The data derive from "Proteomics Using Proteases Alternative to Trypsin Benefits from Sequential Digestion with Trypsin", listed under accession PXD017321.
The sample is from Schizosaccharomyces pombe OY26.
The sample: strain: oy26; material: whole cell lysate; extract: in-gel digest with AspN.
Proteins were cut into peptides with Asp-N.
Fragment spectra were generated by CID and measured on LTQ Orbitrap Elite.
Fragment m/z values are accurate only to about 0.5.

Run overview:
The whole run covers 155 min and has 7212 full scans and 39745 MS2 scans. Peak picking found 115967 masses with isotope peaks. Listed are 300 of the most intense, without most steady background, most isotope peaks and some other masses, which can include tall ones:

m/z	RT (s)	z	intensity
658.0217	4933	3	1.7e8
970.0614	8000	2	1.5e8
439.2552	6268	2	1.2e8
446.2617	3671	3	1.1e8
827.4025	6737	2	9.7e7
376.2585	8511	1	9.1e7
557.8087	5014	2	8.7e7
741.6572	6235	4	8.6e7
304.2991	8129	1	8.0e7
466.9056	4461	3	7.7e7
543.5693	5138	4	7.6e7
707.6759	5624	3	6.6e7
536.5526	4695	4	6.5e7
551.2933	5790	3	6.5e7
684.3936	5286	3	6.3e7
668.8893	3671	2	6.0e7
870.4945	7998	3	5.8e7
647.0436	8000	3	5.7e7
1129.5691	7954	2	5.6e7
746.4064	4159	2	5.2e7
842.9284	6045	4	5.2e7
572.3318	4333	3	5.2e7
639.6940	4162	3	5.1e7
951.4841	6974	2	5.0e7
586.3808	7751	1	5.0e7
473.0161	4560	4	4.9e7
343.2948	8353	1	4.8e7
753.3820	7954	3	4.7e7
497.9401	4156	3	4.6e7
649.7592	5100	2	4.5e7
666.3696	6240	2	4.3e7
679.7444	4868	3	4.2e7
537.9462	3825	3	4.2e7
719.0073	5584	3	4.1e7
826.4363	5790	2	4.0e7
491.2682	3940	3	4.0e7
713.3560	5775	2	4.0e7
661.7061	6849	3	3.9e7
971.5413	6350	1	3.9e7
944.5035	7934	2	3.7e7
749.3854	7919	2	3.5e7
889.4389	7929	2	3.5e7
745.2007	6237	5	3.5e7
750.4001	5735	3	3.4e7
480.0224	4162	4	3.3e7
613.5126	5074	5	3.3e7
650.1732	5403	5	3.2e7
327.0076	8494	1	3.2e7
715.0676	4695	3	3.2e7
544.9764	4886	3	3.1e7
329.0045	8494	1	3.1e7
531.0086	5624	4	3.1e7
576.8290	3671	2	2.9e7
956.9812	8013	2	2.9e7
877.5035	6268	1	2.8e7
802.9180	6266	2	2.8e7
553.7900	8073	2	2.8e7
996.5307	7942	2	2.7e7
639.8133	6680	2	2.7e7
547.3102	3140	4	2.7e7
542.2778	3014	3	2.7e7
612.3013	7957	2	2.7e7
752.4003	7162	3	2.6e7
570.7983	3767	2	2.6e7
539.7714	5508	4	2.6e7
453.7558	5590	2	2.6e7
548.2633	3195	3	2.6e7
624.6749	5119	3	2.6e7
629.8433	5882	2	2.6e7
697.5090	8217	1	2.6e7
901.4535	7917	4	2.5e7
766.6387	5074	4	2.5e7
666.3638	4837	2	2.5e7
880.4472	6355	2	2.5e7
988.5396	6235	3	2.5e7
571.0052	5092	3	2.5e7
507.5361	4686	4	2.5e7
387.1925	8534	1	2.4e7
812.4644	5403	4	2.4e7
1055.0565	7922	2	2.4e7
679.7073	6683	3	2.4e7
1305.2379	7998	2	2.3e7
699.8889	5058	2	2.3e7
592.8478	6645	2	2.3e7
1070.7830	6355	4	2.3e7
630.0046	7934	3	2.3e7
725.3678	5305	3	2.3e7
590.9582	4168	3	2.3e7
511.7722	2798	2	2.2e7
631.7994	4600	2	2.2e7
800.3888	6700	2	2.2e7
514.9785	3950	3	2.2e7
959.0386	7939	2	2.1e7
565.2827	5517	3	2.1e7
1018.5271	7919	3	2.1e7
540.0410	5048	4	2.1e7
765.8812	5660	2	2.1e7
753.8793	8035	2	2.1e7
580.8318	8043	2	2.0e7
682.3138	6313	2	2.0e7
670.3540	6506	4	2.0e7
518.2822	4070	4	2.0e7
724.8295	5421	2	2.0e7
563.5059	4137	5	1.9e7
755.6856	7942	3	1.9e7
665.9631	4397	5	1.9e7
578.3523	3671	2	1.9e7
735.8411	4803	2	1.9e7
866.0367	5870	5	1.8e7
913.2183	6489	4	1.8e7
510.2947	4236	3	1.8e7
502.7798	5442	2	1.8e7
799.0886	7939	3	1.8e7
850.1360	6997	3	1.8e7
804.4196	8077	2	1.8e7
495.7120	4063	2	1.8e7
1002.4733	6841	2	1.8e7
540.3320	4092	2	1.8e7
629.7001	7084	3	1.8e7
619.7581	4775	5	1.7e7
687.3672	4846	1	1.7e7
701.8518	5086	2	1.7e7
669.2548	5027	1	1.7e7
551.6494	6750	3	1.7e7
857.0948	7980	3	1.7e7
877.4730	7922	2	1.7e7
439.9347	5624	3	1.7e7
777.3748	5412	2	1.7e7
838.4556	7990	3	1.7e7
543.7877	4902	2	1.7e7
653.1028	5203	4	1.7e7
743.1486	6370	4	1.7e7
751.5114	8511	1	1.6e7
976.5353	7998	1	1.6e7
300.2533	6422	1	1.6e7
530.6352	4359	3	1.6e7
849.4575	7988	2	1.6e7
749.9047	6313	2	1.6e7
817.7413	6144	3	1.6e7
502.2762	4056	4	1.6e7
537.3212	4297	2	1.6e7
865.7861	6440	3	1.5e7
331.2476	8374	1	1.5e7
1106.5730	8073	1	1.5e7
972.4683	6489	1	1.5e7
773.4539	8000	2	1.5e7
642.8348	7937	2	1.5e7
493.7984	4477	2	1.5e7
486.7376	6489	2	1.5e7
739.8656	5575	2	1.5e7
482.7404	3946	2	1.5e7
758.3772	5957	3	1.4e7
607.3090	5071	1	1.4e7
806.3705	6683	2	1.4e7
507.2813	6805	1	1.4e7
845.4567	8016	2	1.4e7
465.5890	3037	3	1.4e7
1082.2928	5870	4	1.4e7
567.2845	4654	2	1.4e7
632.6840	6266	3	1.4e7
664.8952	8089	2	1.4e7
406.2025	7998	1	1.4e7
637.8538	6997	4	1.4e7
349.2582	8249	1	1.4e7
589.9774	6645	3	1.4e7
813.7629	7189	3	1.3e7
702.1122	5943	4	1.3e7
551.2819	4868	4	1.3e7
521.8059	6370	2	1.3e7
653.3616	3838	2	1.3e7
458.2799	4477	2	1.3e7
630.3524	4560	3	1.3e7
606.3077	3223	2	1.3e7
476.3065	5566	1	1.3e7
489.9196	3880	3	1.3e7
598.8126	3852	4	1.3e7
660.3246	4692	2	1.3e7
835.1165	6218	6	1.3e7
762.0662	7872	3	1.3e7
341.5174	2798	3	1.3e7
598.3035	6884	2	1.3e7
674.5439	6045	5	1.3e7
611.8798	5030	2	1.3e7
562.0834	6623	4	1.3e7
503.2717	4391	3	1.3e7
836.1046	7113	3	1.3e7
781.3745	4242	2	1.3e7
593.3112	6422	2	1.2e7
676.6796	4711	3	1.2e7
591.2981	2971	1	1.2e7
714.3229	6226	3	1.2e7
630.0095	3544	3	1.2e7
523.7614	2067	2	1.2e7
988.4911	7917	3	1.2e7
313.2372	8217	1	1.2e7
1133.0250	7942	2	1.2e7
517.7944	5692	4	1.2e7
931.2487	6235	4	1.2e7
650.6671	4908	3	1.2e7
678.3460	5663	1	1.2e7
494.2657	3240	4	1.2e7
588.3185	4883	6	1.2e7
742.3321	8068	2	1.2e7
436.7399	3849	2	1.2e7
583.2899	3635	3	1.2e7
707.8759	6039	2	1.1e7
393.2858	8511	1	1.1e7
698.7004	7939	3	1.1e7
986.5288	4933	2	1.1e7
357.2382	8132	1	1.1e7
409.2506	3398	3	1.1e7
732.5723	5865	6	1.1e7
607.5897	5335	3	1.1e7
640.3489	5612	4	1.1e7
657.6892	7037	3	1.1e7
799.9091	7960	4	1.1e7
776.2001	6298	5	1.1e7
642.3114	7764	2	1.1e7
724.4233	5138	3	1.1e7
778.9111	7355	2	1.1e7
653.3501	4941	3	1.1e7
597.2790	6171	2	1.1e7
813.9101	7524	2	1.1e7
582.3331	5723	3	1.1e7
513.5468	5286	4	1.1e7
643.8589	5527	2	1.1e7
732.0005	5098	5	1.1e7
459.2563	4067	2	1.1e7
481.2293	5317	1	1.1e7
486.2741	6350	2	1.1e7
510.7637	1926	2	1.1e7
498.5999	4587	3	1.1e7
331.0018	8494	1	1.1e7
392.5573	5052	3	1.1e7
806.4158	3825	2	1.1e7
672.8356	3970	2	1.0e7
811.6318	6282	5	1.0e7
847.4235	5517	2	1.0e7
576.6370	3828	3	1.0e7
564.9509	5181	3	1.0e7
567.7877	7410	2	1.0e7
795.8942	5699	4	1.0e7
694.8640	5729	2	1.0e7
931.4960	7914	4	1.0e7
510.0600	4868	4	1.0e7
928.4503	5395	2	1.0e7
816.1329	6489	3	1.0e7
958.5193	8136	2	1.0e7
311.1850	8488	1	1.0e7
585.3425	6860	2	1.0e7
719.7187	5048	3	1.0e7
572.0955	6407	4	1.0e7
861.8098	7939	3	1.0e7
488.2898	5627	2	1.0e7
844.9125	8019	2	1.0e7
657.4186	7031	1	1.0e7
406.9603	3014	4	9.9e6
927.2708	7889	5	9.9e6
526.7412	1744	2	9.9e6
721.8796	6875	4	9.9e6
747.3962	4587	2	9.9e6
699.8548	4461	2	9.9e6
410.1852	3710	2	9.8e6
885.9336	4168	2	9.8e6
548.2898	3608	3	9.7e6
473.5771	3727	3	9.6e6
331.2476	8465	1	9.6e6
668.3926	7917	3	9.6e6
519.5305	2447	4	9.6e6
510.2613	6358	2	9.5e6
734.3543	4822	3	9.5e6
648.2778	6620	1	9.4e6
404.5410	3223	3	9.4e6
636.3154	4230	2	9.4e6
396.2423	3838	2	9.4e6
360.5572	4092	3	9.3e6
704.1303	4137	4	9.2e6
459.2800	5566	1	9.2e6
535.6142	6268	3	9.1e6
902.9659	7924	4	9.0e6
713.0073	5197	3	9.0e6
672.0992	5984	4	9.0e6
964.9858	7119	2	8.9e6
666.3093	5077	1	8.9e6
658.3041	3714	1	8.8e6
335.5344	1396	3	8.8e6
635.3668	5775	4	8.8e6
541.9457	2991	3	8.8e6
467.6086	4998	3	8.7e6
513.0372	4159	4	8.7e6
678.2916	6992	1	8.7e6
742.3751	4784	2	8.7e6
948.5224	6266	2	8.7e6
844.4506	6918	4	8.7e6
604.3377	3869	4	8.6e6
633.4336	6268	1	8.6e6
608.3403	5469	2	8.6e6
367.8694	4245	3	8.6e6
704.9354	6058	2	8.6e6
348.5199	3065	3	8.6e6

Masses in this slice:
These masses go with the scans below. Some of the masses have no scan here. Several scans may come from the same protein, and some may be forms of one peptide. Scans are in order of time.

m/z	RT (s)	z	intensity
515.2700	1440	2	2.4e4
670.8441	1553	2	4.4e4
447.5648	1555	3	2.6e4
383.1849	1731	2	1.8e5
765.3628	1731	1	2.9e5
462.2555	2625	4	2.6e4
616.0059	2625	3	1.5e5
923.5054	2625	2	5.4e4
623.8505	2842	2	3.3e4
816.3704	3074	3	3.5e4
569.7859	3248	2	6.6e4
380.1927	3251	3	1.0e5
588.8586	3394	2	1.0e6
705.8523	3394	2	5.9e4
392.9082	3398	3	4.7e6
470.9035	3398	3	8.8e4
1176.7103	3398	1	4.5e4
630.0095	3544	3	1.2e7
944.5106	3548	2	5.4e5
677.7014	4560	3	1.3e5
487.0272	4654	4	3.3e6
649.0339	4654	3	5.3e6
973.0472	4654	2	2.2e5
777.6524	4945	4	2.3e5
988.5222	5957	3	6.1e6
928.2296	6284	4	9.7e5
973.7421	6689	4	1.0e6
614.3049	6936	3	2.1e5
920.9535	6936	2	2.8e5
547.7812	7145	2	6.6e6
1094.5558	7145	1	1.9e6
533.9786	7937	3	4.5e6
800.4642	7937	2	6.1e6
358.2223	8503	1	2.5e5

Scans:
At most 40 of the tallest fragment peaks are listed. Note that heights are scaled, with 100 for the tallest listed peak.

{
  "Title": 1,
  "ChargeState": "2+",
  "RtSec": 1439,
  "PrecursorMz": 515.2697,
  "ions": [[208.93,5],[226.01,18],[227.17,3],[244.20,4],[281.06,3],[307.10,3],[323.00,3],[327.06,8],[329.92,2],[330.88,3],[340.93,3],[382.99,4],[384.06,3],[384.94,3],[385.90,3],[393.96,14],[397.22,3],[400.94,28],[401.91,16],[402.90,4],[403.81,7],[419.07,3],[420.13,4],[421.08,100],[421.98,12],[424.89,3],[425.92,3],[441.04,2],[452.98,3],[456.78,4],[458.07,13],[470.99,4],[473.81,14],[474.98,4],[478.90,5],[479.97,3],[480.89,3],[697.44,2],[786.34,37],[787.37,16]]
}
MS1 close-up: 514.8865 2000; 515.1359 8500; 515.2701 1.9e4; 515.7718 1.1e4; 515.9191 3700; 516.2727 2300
Top hit: DKPAANNTKA [90%]
Matched peaks:
m/z 786.34: y8
m/z 458.07: y9²⁺ +K
m/z 244.20: b2 +DK
m/z 226.01: b2-H2O
m/z 323.00: b3-H2O
m/z 393.96: y8²⁺ or b4-H2O
m/z 787.37: y8 M+1

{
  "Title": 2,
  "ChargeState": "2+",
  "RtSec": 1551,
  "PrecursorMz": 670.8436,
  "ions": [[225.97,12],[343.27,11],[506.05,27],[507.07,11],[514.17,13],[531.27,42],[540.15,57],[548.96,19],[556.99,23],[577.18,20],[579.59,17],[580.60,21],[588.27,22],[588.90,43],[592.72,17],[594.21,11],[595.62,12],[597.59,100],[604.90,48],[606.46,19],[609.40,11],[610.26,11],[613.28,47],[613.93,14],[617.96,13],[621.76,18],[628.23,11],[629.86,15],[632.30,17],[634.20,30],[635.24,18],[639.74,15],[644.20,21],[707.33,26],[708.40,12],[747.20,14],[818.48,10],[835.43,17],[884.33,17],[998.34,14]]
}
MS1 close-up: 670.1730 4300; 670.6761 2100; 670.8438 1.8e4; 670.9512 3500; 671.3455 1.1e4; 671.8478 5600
Top hit: DKVNHLKKDDE [99%]
Matched peaks:
m/z 506.05: y4
m/z 634.20: y5 +K
m/z 747.20: y6 +L
m/z 884.33: y7 +H
m/z 998.34: y8 +N
m/z 613.28: y10²⁺ +KV
m/z 594.21: b5
m/z 707.33: b6 +L
m/z 835.43: b7 +K
m/z 225.97: b2-H2O
m/z 577.18: b5-NH3
m/z 540.15: y9-H2O²⁺ or b9²⁺
m/z 507.07: y4 M+1
m/z 708.40: b6 M+1

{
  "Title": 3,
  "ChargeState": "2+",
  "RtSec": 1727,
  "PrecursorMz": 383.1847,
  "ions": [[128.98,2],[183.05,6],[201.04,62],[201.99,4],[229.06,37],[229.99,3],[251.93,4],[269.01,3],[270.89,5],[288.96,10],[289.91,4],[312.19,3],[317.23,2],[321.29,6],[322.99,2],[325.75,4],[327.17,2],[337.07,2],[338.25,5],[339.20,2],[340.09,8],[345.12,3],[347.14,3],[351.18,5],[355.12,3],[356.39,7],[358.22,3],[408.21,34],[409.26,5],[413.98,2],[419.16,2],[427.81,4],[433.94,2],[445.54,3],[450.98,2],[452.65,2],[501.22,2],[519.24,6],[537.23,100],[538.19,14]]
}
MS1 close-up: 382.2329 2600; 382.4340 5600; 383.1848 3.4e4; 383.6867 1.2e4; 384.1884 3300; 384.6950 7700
Top hit: DLESSSK [99%]
Matched peaks:
m/z 321.29: y3 +SSK
m/z 408.21: y4 +S
m/z 537.23: y5 +E
m/z 229.06: b2 +DL
m/z 358.22: b3 +E
m/z 519.24: y5-H2O
m/z 340.09: b3-H2O
m/z 201.04: a2
m/z 409.26: y4 M+1
m/z 538.19: y5 M+1

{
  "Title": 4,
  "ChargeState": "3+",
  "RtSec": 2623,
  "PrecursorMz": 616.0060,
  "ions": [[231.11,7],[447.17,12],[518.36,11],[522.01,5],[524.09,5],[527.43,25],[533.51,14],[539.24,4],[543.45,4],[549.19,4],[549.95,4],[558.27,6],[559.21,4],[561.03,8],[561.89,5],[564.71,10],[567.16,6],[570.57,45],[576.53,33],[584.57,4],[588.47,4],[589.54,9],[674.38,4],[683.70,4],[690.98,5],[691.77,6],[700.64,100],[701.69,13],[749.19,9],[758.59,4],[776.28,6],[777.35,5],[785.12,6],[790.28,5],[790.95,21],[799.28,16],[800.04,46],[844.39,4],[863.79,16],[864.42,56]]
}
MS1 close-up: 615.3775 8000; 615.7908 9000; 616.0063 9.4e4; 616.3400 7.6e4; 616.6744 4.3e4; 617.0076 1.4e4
Top hit: SALNKIVKRSSSQPTET [90%]
Matched peaks:
m/z 447.17: y4
m/z 561.03: y10²⁺
m/z 844.39: y15²⁺
m/z 700.64: b13²⁺
m/z 799.28: b15²⁺ +PT
m/z 533.51: b15³⁺
m/z 864.42: b16²⁺ +E
m/z 576.53: b16³⁺
m/z 231.11: y2-H2O
m/z 558.27: y5-NH3
m/z 749.19: y7 or b14²⁺

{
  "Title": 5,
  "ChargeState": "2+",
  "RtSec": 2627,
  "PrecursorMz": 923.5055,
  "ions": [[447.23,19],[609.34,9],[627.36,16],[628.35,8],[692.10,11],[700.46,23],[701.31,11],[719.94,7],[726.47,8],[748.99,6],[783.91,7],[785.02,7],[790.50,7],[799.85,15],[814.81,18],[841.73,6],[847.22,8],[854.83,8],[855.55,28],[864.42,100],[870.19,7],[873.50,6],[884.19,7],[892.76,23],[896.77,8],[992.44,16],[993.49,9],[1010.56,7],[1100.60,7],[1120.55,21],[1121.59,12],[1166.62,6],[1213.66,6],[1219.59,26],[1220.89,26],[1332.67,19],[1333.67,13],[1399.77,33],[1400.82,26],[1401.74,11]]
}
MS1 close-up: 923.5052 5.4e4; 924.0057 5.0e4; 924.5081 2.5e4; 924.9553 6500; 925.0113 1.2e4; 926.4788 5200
Same neutral mass as scan 4, in a different charge state and at about the same time. The peaks in common include that scan's b13²⁺, b16²⁺ and y4.
Top hit: SALNKIVKRSSSQPTET [99%]
Matched peaks:
m/z 447.23: y4
m/z 992.44: y9
m/z 1120.55: y10 +K
m/z 1219.59: y11 +V
m/z 1332.67: y12 +I
m/z 627.36: b6
m/z 726.47: b7 +V
m/z 1010.56: b9 +KR
m/z 1399.77: b13
m/z 700.46: b13²⁺
m/z 748.99: b14²⁺ +P
m/z 864.42: b16²⁺ +TE
m/z 609.34: b6-H2O
m/z 1166.62: b11-H2O
m/z 628.35: b6 M+1
m/z 993.49: y9 M+1
m/z 1121.59: y10 M+1
m/z 1333.67: y12 M+1
m/z 1400.82: b13 M+1

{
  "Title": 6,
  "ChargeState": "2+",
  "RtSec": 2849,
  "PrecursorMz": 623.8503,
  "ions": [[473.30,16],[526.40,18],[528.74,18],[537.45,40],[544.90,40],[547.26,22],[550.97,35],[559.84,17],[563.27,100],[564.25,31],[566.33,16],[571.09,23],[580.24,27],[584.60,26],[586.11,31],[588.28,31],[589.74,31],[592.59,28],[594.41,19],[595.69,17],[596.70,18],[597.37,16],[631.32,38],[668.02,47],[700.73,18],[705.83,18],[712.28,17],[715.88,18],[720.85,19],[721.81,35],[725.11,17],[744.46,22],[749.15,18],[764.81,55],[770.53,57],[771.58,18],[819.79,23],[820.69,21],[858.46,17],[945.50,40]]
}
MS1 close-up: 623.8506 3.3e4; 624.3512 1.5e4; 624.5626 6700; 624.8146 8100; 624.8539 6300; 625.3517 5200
Top hit: [+42.0106]-MKSNLSLKRQ [99%]
Matched peaks:
m/z 631.32: y5
m/z 744.46: y6 +L
m/z 858.46: y7 +N
m/z 945.50: y8 +S
m/z 537.45: y9²⁺ +K
m/z 550.97: b9²⁺
m/z 526.40: y4-H2O

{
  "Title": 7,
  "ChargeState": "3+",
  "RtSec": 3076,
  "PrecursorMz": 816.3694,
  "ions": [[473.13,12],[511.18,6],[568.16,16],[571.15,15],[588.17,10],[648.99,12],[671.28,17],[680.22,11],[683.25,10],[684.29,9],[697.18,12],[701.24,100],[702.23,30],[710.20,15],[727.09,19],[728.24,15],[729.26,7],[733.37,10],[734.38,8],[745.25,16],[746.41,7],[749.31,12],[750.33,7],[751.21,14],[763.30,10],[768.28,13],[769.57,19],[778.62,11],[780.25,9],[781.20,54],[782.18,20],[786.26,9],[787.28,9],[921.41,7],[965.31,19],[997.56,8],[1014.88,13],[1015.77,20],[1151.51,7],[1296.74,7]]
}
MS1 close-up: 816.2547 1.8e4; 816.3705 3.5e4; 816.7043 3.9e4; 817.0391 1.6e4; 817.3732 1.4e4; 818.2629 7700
Top hit: DSSETSSSKELPKEEEKESSSF [90%]
Matched peaks:
m/z 1296.74: y11
m/z 648.99: y11²⁺
m/z 921.41: y16²⁺
m/z 1014.88: y18²⁺ +TS
m/z 749.31: y20³⁺ +SE
m/z 781.20: b8
m/z 1151.51: b11 +KEL
m/z 763.30: b8-H2O
m/z 782.18: b8 M+1

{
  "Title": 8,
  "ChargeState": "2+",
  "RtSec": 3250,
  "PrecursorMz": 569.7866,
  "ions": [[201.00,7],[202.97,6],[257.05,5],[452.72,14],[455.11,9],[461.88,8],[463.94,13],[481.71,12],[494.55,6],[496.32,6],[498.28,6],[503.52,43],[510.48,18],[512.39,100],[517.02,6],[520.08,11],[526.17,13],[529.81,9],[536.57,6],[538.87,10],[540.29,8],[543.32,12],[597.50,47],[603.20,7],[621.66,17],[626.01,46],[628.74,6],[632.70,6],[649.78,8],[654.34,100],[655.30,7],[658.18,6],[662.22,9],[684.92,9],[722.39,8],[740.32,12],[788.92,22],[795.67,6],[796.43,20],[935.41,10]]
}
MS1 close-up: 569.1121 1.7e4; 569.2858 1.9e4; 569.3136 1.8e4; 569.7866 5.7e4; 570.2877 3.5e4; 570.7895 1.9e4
Top hit: DPWNKLQHT [99%]
Matched peaks:
m/z 257.05: y2 +HT
m/z 498.28: y4 +LQ
m/z 626.01: y5 +K
m/z 740.32: y6 +N
m/z 463.94: y7²⁺ +W
m/z 512.39: y8²⁺ +P
m/z 510.48: b8²⁺
m/z 722.39: y6-H2O
m/z 503.52: y8-H2O²⁺
m/z 496.32: b4-NH3

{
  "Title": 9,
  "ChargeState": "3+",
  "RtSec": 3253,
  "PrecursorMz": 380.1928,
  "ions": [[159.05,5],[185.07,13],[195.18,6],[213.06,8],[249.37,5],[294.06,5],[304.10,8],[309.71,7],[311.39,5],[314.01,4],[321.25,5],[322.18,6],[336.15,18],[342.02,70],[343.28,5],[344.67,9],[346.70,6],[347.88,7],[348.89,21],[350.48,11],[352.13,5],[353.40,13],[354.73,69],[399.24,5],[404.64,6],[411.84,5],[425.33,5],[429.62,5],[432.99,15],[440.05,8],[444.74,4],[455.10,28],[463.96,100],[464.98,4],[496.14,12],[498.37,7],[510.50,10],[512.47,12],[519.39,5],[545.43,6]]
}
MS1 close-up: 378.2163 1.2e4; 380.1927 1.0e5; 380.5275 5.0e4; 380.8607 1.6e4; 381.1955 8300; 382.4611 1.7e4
The same neutral mass as scan 8, in a different charge state and at about the same time. The peaks in common include that scan's b8²⁺, y4, y7²⁺ and y8²⁺.
Top hit: DPWNKLQHT [99%]
Matched peaks:
m/z 498.37: y4
m/z 463.96: y7²⁺ +WNK
m/z 512.47: y8²⁺ +P
m/z 342.02: y8³⁺
m/z 213.06: b2 +DP
m/z 399.24: b3 +W
m/z 321.25: b5²⁺ +NK
m/z 510.50: b8²⁺ +LQH
m/z 432.99: b7-H2O²⁺
m/z 185.07: a2
m/z 159.05: imm W

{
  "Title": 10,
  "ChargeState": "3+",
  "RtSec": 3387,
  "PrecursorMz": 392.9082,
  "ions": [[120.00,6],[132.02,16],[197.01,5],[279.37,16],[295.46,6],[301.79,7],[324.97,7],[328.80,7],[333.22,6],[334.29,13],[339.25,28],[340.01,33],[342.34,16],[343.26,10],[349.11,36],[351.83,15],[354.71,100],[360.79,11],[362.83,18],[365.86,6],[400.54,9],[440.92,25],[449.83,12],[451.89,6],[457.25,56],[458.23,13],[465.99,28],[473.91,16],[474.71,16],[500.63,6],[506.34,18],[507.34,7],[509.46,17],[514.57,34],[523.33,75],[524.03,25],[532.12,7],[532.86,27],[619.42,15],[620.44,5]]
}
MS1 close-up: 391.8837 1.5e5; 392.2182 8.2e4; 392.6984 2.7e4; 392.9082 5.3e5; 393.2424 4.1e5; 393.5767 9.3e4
Top hit: DGRKTIKVFL [99%]
Matched peaks:
m/z 132.02: y1 +L
m/z 506.34: y4 +KVF
m/z 619.42: y5 +I
m/z 360.79: y6²⁺ +T
m/z 354.71: y9³⁺ +GRK
m/z 457.25: b4
m/z 400.54: b7²⁺ +TIK
m/z 449.83: b8²⁺ +V
m/z 523.33: b9²⁺ +F
m/z 351.83: y6-H2O²⁺
m/z 440.92: b8-H2O²⁺
m/z 514.57: b9-H2O²⁺
m/z 120.00: imm F
m/z 458.23: b4 M+1
m/z 507.34: y4 M+1
m/z 620.44: y5 M+1

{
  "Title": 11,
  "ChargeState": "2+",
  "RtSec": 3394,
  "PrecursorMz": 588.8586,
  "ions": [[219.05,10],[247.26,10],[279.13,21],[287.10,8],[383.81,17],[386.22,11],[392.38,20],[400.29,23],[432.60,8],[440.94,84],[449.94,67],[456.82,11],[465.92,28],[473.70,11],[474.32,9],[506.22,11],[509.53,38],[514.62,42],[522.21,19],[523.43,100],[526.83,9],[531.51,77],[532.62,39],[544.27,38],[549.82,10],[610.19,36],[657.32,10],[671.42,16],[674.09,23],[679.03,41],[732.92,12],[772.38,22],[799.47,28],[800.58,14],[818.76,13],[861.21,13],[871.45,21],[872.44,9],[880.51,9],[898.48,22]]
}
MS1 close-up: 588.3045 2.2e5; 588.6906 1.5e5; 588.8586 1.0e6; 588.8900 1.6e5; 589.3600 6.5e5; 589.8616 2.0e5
Same neutral mass as scan 10, in a different charge state and at about the same time. Recurring here: scan 10's b8²⁺, b9²⁺ and y4.
Top hit: DGRKTIKVFL [98%]
Matched peaks:
m/z 279.13: y2 +FL
m/z 506.22: y4 +KV
m/z 531.51: y9²⁺
m/z 671.42: b6
m/z 799.47: b7 +K
m/z 898.48: b8 +V
m/z 449.94: b8²⁺
m/z 523.43: b9²⁺ +F
m/z 880.51: b8-H2O
m/z 800.58: b7 M+1

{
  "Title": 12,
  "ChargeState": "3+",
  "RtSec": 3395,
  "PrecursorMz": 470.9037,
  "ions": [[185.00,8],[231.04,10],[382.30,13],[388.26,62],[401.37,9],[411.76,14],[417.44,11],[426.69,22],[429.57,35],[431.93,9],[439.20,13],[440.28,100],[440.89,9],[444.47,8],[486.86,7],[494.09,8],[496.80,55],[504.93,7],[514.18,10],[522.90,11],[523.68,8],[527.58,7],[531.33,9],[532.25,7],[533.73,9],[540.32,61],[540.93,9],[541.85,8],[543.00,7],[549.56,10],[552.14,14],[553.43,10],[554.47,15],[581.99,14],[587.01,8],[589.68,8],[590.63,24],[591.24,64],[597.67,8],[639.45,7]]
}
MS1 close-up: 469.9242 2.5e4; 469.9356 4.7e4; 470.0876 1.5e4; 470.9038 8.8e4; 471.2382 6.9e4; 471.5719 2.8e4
Top hit: DDTSIGGRGLYTR [99%]
Matched peaks:
m/z 439.20: y3 +YTR
m/z 552.14: y4 +L
m/z 411.76: y7²⁺ +GRG
m/z 440.28: y8²⁺ +G
m/z 496.80: y9²⁺ +I
m/z 540.32: y10²⁺ +S
m/z 591.24: y11²⁺ +T
m/z 231.04: b2 +DD
m/z 486.86: b10²⁺
m/z 639.45: y12-H2O²⁺
m/z 514.18: b5-H2O

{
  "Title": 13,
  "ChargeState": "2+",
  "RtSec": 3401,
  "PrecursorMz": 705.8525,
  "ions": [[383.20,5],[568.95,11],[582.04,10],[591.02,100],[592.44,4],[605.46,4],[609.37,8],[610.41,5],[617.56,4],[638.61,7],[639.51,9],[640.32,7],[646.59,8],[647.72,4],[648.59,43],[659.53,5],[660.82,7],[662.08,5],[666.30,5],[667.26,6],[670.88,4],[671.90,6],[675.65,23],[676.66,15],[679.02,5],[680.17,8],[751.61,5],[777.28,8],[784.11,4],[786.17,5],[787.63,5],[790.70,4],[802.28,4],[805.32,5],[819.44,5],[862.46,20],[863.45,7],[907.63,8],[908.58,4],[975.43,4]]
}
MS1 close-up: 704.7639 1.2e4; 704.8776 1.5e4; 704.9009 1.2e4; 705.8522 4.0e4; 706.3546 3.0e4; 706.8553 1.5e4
Top hit: DDTSIGGRGLYTR [90%]
Matched peaks:
m/z 609.37: y5
m/z 591.02: y11²⁺
m/z 648.59: y12²⁺ +D
m/z 802.28: b8
m/z 862.46: y8-NH3
m/z 582.04: y11-H2O²⁺
m/z 639.51: y12-H2O²⁺
m/z 863.45: y8-NH3 M+1

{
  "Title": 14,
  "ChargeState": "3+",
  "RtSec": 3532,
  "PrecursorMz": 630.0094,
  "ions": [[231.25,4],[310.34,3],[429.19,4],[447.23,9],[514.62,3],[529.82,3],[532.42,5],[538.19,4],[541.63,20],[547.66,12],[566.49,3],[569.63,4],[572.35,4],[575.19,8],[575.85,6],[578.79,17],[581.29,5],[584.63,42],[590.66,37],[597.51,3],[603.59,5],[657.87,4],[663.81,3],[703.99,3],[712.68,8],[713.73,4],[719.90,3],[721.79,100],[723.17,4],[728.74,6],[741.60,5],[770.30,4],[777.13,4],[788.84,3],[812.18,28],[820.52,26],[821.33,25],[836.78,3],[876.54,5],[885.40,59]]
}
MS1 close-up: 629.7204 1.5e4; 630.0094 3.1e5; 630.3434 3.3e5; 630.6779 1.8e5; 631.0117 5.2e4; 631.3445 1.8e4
Against scan 5, this peptide measures about 42.01 Da heavier. Shared peaks include that scan's y4. Moved by the same mass, divided by the ion's charge: that scan's b13²⁺ to 721.79, b16²⁺ to 885.40.
Top hit: [+42.0106]-SALNKIVKRSSSQPTET [90%]
Matched peaks:
m/z 447.23: y4
m/z 575.19: y5 +Q
m/z 721.79: b13²⁺
m/z 820.52: b15²⁺ +PT
m/z 547.66: b15³⁺
m/z 885.40: b16²⁺ +E
m/z 590.66: b16³⁺
m/z 429.19: y4-H2O

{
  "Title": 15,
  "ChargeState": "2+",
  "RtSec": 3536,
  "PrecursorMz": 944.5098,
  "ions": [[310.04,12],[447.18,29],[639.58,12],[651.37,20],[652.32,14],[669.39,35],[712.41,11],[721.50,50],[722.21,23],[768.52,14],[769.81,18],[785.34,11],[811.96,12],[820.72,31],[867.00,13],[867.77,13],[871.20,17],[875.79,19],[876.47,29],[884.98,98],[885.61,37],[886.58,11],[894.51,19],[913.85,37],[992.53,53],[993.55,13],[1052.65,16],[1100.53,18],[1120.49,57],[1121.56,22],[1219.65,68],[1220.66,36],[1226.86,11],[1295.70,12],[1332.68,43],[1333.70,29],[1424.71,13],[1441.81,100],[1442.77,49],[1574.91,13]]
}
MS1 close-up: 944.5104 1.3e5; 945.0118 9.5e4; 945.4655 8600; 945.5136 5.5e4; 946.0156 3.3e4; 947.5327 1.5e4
Same neutral mass as scan 14, in a different charge state and at about the same time. The peaks in common include scan 14's b13²⁺, b15²⁺, b16²⁺ and y4.
Top hit: [+42.0106]-SALNKIVKRSSSQPTET [99%]
Matched peaks:
m/z 447.18: y4
m/z 992.53: y9
m/z 1120.49: y10 +K
m/z 1219.65: y11 +V
m/z 1332.68: y12 +I
m/z 1574.91: y14 +NK
m/z 669.39: b6
m/z 768.52: b7 +V
m/z 1052.65: b9 +KR
m/z 1226.86: b11 +SS
m/z 1441.81: b13 +SQ
m/z 721.50: b13²⁺
m/z 820.72: b15²⁺ +PT
m/z 884.98: b16²⁺ +E
m/z 871.20: y16-H2O²⁺
m/z 651.37: b6-H2O
m/z 1295.70: b12-H2O
m/z 1424.71: b13-NH3
m/z 993.55: y9 M+1
m/z 1121.56: y10 M+1
m/z 1220.66: y11 M+1
m/z 1333.70: y12 M+1
m/z 1442.77: b13 M+1

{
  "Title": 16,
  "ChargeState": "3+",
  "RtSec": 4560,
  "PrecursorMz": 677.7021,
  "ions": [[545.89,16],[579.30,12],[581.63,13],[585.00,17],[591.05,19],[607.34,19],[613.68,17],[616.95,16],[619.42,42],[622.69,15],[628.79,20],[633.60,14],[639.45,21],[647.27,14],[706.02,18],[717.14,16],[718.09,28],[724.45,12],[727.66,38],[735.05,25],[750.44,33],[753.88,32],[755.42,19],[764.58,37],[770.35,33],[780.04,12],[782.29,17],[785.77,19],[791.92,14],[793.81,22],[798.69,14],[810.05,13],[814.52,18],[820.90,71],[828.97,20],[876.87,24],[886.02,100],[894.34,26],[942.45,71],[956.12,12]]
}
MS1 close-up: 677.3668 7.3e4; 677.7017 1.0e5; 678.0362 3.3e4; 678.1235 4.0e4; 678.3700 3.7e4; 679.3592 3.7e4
Top hit: unknown

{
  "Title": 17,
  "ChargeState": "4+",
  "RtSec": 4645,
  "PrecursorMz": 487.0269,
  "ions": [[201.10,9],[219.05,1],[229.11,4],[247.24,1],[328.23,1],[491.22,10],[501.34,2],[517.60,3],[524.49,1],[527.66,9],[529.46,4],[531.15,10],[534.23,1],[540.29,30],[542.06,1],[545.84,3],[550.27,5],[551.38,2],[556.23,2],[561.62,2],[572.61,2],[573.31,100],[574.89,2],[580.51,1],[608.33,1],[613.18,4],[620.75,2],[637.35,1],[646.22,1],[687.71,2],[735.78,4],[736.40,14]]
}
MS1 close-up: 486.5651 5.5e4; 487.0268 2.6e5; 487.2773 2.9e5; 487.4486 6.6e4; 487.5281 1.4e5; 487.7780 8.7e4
Top hit: DIVFPTEIIGKRTRQAT [90%]
Matched peaks:
m/z 540.29: y14³⁺
m/z 573.31: y15³⁺ +V
m/z 229.11: b2 +DI
m/z 201.10: a2
m/z 491.22: y13³⁺ or b13³⁺
m/z 736.40: y13²⁺ or b13²⁺

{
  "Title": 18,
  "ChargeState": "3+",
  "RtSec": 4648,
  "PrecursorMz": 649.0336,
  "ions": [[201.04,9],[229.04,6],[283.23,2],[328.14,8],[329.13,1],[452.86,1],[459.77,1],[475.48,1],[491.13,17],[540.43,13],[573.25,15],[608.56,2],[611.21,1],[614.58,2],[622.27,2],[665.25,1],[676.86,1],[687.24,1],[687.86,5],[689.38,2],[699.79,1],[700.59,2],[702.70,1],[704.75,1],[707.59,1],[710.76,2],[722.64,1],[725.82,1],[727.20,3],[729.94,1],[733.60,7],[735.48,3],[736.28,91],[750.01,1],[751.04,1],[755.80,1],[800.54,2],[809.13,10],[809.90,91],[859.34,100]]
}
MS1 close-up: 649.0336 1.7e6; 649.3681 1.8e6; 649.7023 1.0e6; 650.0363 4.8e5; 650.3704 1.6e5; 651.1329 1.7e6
Same neutral mass as scan 17, at another charge and at about the same time. The peaks in common include that scan's b2, y14³⁺ and y15³⁺.
Top hit: DIVFPTEIIGKRTRQAT [90%]
Matched peaks:
m/z 687.86: y12²⁺
m/z 809.90: y14²⁺ +FP
m/z 540.43: y14³⁺
m/z 859.34: y15²⁺ +V
m/z 573.25: y15³⁺
m/z 229.04: b2 +DI
m/z 328.14: b3 +V
m/z 800.54: y14-H2O²⁺
m/z 201.04: a2
m/z 491.13: y13³⁺ or b13³⁺
m/z 736.28: y13²⁺ or b13²⁺

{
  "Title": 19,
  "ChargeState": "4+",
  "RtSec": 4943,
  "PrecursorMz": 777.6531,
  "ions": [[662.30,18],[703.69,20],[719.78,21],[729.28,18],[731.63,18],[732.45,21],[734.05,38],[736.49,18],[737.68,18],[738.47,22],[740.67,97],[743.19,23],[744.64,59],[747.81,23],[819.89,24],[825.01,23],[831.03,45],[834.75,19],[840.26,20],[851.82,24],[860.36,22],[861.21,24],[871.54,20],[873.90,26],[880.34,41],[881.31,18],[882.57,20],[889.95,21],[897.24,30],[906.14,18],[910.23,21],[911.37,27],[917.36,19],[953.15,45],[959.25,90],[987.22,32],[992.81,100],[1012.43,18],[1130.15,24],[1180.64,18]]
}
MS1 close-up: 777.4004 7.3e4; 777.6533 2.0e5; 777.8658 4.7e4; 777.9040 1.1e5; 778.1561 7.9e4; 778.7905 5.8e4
Top hit: DEIMKPLSSGESLPKKEEEVTKSPSFTL isolated at M+1 [90%]
Matched peaks:
m/z 880.34: y8
m/z 860.36: y15²⁺
m/z 831.03: y23³⁺
m/z 959.25: b26³⁺
m/z 992.81: b27³⁺ +T
m/z 734.05: b14-H2O²⁺
m/z 743.19: b14²⁺ or b20³⁺
m/z 917.36: y16²⁺ or y25³⁺
m/z 881.31: y8 M+1

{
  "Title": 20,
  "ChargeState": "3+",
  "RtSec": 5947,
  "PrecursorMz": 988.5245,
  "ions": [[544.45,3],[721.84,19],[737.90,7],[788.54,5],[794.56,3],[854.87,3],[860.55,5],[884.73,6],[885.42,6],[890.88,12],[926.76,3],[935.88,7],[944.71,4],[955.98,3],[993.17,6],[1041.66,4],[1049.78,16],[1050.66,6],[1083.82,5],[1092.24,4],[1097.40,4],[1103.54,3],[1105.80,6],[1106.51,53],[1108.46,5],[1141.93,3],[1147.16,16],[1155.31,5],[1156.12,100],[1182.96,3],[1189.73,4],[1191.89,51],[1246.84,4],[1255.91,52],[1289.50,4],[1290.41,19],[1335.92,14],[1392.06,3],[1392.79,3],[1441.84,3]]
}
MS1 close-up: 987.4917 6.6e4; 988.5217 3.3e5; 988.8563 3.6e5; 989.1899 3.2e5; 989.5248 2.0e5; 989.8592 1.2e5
Top hit: [+42.0106]-SALNKIVKRSSSQPTETDLLVAQC[+57.0215]LY [90%]
Matched peaks:
m/z 1441.84: b13
m/z 721.84: b13²⁺
m/z 993.17: b18²⁺
m/z 1049.78: b19²⁺ +L
m/z 1106.51: b20²⁺ +L
m/z 1156.12: b21²⁺ +V
m/z 890.88: b24³⁺ +AQC[+57.0215]

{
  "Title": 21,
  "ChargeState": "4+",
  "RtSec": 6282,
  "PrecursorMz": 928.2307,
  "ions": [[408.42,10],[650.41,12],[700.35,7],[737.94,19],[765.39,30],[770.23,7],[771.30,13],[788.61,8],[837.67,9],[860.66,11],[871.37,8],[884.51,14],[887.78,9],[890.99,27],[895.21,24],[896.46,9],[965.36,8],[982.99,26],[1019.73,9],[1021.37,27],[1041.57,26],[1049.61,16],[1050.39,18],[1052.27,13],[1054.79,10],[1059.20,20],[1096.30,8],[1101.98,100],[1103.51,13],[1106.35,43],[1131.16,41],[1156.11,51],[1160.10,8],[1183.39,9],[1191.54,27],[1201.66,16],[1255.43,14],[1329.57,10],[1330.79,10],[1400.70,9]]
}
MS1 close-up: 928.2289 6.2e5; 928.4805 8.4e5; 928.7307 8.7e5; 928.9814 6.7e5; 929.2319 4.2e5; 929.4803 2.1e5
Compared with scan 20, the neutral mass is about 746.34 Da heavier. The peaks in common include that scan's b19²⁺, b20²⁺ and b21²⁺.
Top hit: [+42.0106]-SALNKIVKRSSSQPTETDLLVAQC[+57.0215]LYDLESSSK [90%]
Matched peaks:
m/z 408.42: y4
m/z 650.41: y6 +LE
m/z 765.39: y7 +D
m/z 1041.57: y9 +LY
m/z 1201.66: y10 +C[+57.0215]
m/z 1329.57: y11 +Q
m/z 1400.70: y12 +A
m/z 770.23: b14²⁺
m/z 1049.61: b19²⁺
m/z 700.35: b19³⁺
m/z 1106.35: b20²⁺ +L
m/z 737.94: b20³⁺
m/z 1156.11: b21²⁺ +V
m/z 1191.54: b22²⁺ +A
m/z 1255.43: b23²⁺ +Q
m/z 1101.98: b29³⁺
m/z 788.61: b22-H2O³⁺

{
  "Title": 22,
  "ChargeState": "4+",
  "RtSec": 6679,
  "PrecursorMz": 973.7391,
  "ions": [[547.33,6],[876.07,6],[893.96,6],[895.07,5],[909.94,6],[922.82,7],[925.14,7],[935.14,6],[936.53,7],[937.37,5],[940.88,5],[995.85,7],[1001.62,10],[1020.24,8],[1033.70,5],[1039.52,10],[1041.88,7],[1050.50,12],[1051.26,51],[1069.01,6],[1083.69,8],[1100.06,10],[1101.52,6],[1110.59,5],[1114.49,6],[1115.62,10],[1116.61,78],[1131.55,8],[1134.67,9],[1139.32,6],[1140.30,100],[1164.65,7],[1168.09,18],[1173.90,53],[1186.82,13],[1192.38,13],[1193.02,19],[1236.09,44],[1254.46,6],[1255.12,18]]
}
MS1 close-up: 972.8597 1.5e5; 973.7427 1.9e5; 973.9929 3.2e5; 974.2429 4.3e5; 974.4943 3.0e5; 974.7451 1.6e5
Top hit: DANTVDYKLGSFSSVYHKLTGKNVTFEFPVATGEGL [80%] or anything else [20%]
Matched peaks:
m/z 547.33: y6
m/z 1131.55: y31³⁺
m/z 1236.09: y34³⁺ +NTV
m/z 1164.65: b11
m/z 1050.50: b28³⁺
m/z 1001.62: b27³⁺ or y10-H2O
m/z 1255.12: b23-NH3²⁺ or b23-H2O²⁺

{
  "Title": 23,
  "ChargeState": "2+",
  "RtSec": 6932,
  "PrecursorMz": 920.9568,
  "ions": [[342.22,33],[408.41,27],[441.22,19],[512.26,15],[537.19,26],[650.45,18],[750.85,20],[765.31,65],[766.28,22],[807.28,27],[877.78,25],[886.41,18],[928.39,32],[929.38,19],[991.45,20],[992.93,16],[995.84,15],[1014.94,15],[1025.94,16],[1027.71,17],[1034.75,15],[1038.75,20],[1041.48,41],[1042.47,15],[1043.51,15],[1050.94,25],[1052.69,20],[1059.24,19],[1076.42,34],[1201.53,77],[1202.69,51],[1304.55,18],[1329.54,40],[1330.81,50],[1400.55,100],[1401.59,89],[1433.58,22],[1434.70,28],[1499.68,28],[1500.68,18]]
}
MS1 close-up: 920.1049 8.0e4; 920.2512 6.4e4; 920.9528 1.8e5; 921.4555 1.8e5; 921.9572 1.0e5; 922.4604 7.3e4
Relative to scan 3, the neutral mass is about 1075.54 Da heavier. Shared peaks include scan 3's y5. Moved by the same mass: scan 3's b2 to 1304.55 (b11 here), b3 to 1433.58 (b12 here).
Top hit: DLLVAQC[+57.0215]LYDLESSSK [99%]
Matched peaks:
m/z 537.19: y5
m/z 650.45: y6 +L
m/z 765.31: y7 +D
m/z 928.39: y8 +Y
m/z 1041.48: y9 +L
m/z 1201.53: y10 +C[+57.0215]
m/z 1329.54: y11 +Q
m/z 1400.55: y12 +A
m/z 1499.68: y13 +V
m/z 750.85: y13²⁺
m/z 342.22: b3 +DLL
m/z 441.22: b4 +V
m/z 512.26: b5 +A
m/z 1076.42: b9
m/z 1304.55: b11 +DL
m/z 1433.58: b12 +E
m/z 766.28: y7 M+1
m/z 929.38: y8 M+1
m/z 1042.47: y9 M+1
m/z 1202.69: y10 M+1
m/z 1401.59: y12 M+1
m/z 1500.68: y13 M+1

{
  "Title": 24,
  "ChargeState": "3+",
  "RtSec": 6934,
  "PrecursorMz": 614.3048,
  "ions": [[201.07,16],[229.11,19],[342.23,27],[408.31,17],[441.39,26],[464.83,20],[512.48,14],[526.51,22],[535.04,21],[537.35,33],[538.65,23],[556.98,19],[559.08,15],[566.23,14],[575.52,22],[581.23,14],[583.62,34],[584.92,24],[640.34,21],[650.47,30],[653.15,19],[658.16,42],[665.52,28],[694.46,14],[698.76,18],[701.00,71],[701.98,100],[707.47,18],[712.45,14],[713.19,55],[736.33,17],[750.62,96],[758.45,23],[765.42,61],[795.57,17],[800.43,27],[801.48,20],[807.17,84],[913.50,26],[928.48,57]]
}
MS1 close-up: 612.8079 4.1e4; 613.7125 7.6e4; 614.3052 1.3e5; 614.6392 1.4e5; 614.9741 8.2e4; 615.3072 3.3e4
Same neutral mass as scan 23, at another charge and at about the same time. Shared peaks include scan 23's b3, b4, y5, y6, y7, y8 and y13²⁺.
Top hit: DLLVAQC[+57.0215]LYDLESSSK [99%]
Matched peaks:
m/z 408.31: y4
m/z 537.35: y5 +E
m/z 650.47: y6 +L
m/z 765.42: y7 +D
m/z 928.48: y8 +Y
m/z 464.83: y8²⁺
m/z 665.52: y11²⁺ +QC[+57.0215]L
m/z 701.00: y12²⁺ +A
m/z 750.62: y13²⁺ +V
m/z 807.17: y14²⁺ +L
m/z 229.11: b2 +DL
m/z 342.23: b3 +L
m/z 441.39: b4 +V
m/z 640.34: b6 +AQ
m/z 800.43: b7 +C[+57.0215]
m/z 913.50: b8 +L
m/z 653.15: b11²⁺ +YDL
m/z 795.57: b14-H2O²⁺
m/z 201.07: a2
m/z 512.48: b5 or y9-H2O²⁺

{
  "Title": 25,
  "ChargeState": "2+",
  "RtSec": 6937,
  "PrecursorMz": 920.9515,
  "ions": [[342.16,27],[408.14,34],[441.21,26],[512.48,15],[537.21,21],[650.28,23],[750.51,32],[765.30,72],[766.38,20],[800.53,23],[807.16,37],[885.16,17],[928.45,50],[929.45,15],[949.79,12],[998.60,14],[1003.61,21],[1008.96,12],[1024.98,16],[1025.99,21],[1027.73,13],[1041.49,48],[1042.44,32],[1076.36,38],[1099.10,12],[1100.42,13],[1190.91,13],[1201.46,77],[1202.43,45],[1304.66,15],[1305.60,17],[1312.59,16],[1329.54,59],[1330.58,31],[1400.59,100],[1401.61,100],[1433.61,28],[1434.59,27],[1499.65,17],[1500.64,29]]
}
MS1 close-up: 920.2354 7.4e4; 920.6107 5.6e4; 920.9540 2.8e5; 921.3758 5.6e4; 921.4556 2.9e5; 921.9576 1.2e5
The same neutral mass as scan 24, at another charge and at about the same time. Shared peaks include scan 24's b7, y4, y5, y6, y7, y8, y13²⁺ and y14²⁺.
Top hit: DLLVAQC[+57.0215]LYDLESSSK [99%]
Matched peaks:
m/z 408.14: y4
m/z 537.21: y5 +E
m/z 650.28: y6 +L
m/z 765.30: y7 +D
m/z 928.45: y8 +Y
m/z 1041.49: y9 +L
m/z 1201.46: y10 +C[+57.0215]
m/z 1329.54: y11 +Q
m/z 1400.59: y12 +A
m/z 1499.65: y13 +V
m/z 750.51: y13²⁺
m/z 807.16: y14²⁺ +L
m/z 342.16: b3 +DLL
m/z 441.21: b4 +V
m/z 800.53: b7 +AQC[+57.0215]
m/z 1076.36: b9 +LY
m/z 1304.66: b11 +DL
m/z 1433.61: b12 +E
m/z 1312.59: y11-NH3
m/z 766.38: y7 M+1
m/z 929.45: y8 M+1
m/z 1042.44: y9 M+1
m/z 1202.43: y10 M+1
m/z 1330.58: y11 M+1
m/z 1401.61: y12 M+1
m/z 1434.59: b12 M+1

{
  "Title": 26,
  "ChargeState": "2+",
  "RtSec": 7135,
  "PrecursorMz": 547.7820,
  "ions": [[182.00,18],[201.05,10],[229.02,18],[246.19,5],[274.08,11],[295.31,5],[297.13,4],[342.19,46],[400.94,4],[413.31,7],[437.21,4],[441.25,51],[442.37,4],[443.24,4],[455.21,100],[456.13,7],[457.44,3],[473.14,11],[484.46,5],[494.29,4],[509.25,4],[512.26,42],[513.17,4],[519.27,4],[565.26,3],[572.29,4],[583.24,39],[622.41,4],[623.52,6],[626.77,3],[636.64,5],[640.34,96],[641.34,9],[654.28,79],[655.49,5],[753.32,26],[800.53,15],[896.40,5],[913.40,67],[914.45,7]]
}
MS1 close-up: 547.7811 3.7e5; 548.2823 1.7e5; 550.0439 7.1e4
Relative to scan 25, this peptide measures about 746.34 Da lighter. Shared peaks include scan 25's b3, b4 and b7. Moved by the same mass: that scan's y8 to 182.00 (y1 here), y10 to 455.21 (y3 here), y11 to 583.24 (y4 here), y12 to 654.28 (y5 here), y13 to 753.32 (y6 here).
Top hit: DLLVAQC[+57.0215]LY [99%]
Matched peaks:
m/z 182.00: y1 +Y
m/z 455.21: y3 +C[+57.0215]L
m/z 583.24: y4 +Q
m/z 654.28: y5 +A
m/z 753.32: y6 +V
m/z 229.02: b2 +DL
m/z 342.19: b3 +L
m/z 441.25: b4 +V
m/z 512.26: b5 +A
m/z 640.34: b6 +Q
m/z 800.53: b7 +C[+57.0215]
m/z 913.40: b8 +L
m/z 437.21: y3-H2O
m/z 565.26: y4-H2O
m/z 494.29: b5-H2O
m/z 622.41: b6-H2O
m/z 896.40: b8-NH3
m/z 201.05: a2
m/z 413.31: a4
m/z 442.37: b4 M+1
m/z 456.13: y3 M+1
m/z 513.17: b5 M+1
m/z 641.34: b6 M+1
m/z 914.45: b8 M+1

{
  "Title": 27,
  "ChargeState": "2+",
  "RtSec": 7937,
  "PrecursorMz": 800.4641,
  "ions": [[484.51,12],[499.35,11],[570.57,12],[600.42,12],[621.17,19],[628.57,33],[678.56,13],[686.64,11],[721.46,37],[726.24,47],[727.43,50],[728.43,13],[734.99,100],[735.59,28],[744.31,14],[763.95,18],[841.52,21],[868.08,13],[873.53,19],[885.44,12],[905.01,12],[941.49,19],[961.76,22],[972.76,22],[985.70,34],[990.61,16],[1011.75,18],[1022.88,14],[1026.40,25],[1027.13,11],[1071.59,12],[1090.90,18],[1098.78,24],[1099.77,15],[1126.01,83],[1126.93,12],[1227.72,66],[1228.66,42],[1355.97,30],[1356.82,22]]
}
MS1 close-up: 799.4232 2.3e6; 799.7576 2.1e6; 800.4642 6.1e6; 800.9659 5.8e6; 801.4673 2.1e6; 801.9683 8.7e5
Top hit: DITKAVVEELEKIL [99%]
Matched peaks:
m/z 873.53: y7
m/z 972.76: y8 +V
m/z 1071.59: y9 +V
m/z 686.64: y12²⁺ +TKA
m/z 628.57: b6
m/z 727.43: b7 +V
m/z 985.70: b9 +EE
m/z 1098.78: b10 +L
m/z 1227.72: b11 +E
m/z 1355.97: b12 +K
m/z 734.99: b13²⁺ +I
m/z 600.42: a6
m/z 728.43: b7 M+1
m/z 1099.77: b10 M+1
m/z 1228.66: b11 M+1
m/z 1356.82: b12 M+1

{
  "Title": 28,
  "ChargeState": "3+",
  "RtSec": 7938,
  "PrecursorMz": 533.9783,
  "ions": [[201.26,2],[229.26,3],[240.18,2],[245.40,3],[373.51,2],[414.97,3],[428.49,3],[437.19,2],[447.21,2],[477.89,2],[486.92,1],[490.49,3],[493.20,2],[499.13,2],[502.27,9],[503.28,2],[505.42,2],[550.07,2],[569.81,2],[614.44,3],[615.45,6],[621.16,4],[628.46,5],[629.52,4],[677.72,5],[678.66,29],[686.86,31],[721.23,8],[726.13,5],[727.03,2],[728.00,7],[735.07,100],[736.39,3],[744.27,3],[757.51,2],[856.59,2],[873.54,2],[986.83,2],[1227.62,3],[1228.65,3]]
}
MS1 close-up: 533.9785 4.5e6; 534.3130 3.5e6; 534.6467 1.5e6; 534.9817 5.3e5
The same neutral mass as scan 27, at another charge and at about the same time. The peaks in common include scan 27's b6, b11, b13²⁺, y7 and y12²⁺.
Top hit: DITKAVVEELEKIL [99%]
Matched peaks:
m/z 245.40: y2 +IL
m/z 502.27: y4 +EK
m/z 615.45: y5 +L
m/z 873.54: y7 +EE
m/z 686.86: y12²⁺
m/z 229.26: b2 +DI
m/z 628.46: b6
m/z 856.59: b8 +VE
m/z 1227.62: b11 +ELE
m/z 614.44: b11²⁺
m/z 678.66: b12²⁺ +K
m/z 735.07: b13²⁺ +I
m/z 477.89: y8-H2O²⁺
m/z 726.13: b13-H2O²⁺
m/z 201.26: a2
m/z 503.28: y4 M+1
m/z 1228.65: b11 M+1

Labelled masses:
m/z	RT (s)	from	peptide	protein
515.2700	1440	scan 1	DKPAANNTKA	SPBC1773.01
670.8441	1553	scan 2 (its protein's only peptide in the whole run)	DKVNHLKKDDE	cox13 (rests on one peptide)
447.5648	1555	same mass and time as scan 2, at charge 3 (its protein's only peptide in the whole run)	DKVNHLKKDDE	cox13 (rests on one peptide)
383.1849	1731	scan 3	DLESSSK	rps7
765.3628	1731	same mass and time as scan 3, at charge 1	DLESSSK	rps7
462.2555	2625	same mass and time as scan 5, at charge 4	SALNKIVKRSSSQPTET	rps7
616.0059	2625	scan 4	SALNKIVKRSSSQPTET	rps7
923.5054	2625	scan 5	SALNKIVKRSSSQPTET	rps7
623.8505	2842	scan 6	[+42.0106]-MKSNLSLKRQ	SPBC1773.01
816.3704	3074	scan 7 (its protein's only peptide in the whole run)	DSSETSSSKELPKEEEKESSSF	SPBC409.19c (rests on one peptide)
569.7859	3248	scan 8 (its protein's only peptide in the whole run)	DPWNKLQHT	rpb3 (rests on one peptide)
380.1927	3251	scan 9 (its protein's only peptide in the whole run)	DPWNKLQHT	rpb3 (rests on one peptide)
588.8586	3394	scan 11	DGRKTIKVFL	rps7
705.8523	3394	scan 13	DDTSIGGRGLYTR	leu1
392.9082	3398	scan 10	DGRKTIKVFL	rps7
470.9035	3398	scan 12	DDTSIGGRGLYTR	leu1
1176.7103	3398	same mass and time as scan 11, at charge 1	DGRKTIKVFL	rps7
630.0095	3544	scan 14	[+42.0106]-SALNKIVKRSSSQPTET	rps7
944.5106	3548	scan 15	[+42.0106]-SALNKIVKRSSSQPTET	rps7
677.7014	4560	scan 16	unassigned	-
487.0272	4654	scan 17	DIVFPTEIIGKRTRQAT	rps7
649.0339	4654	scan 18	DIVFPTEIIGKRTRQAT	rps7
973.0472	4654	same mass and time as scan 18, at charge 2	DIVFPTEIIGKRTRQAT	rps7
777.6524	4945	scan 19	DEIMKPLSSGESLPKKEEEVTKSPSFTL isolated at M+1	SPBC1773.01
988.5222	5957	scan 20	[+42.0106]-SALNKIVKRSSSQPTETDLLVAQC[+57.0215]LY	rps7
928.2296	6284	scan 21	[+42.0106]-SALNKIVKRSSSQPTETDLLVAQC[+57.0215]LYDLESSSK	rps7
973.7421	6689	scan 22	DANTVDYKLGSFSSVYHKLTGKNVTFEFPVATGEGL (uncertain)	rps7, if the peptide is right
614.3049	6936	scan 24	DLLVAQC[+57.0215]LYDLESSSK	rps7
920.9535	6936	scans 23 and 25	DLLVAQC[+57.0215]LYDLESSSK	rps7
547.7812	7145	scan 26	DLLVAQC[+57.0215]LY	rps7
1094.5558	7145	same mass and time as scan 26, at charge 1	DLLVAQC[+57.0215]LY	rps7
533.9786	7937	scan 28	DITKAVVEELEKIL	leu1
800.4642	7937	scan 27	DITKAVVEELEKIL	leu1
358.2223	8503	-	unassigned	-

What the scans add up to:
- Scans 1, 6 and 19: 3 peptides of Uncharacterized WD repeat-containing protein C1773.01 (SPBC1773.01, O94560). These scans cover residues 1-10, 105-114 and 214-241 of its 612 residues.
- Scans 3, 4, 5, 10, 11, 14, 15, 17, 18, 20, 21, 23, 24, 25 and 26: 8 peptides of Small ribosomal subunit protein eS7 (rps7, Q10101). These scans cover residues 2-34 and 130-156 of its 195 residues. Scan 22 may belong here too.
- Scans 12, 13, 27 and 28: 2 peptides of 3-isopropylmalate dehydrogenase (leu1, P18869). These scans cover residues 336-348 and 358-371 of its 371 residues.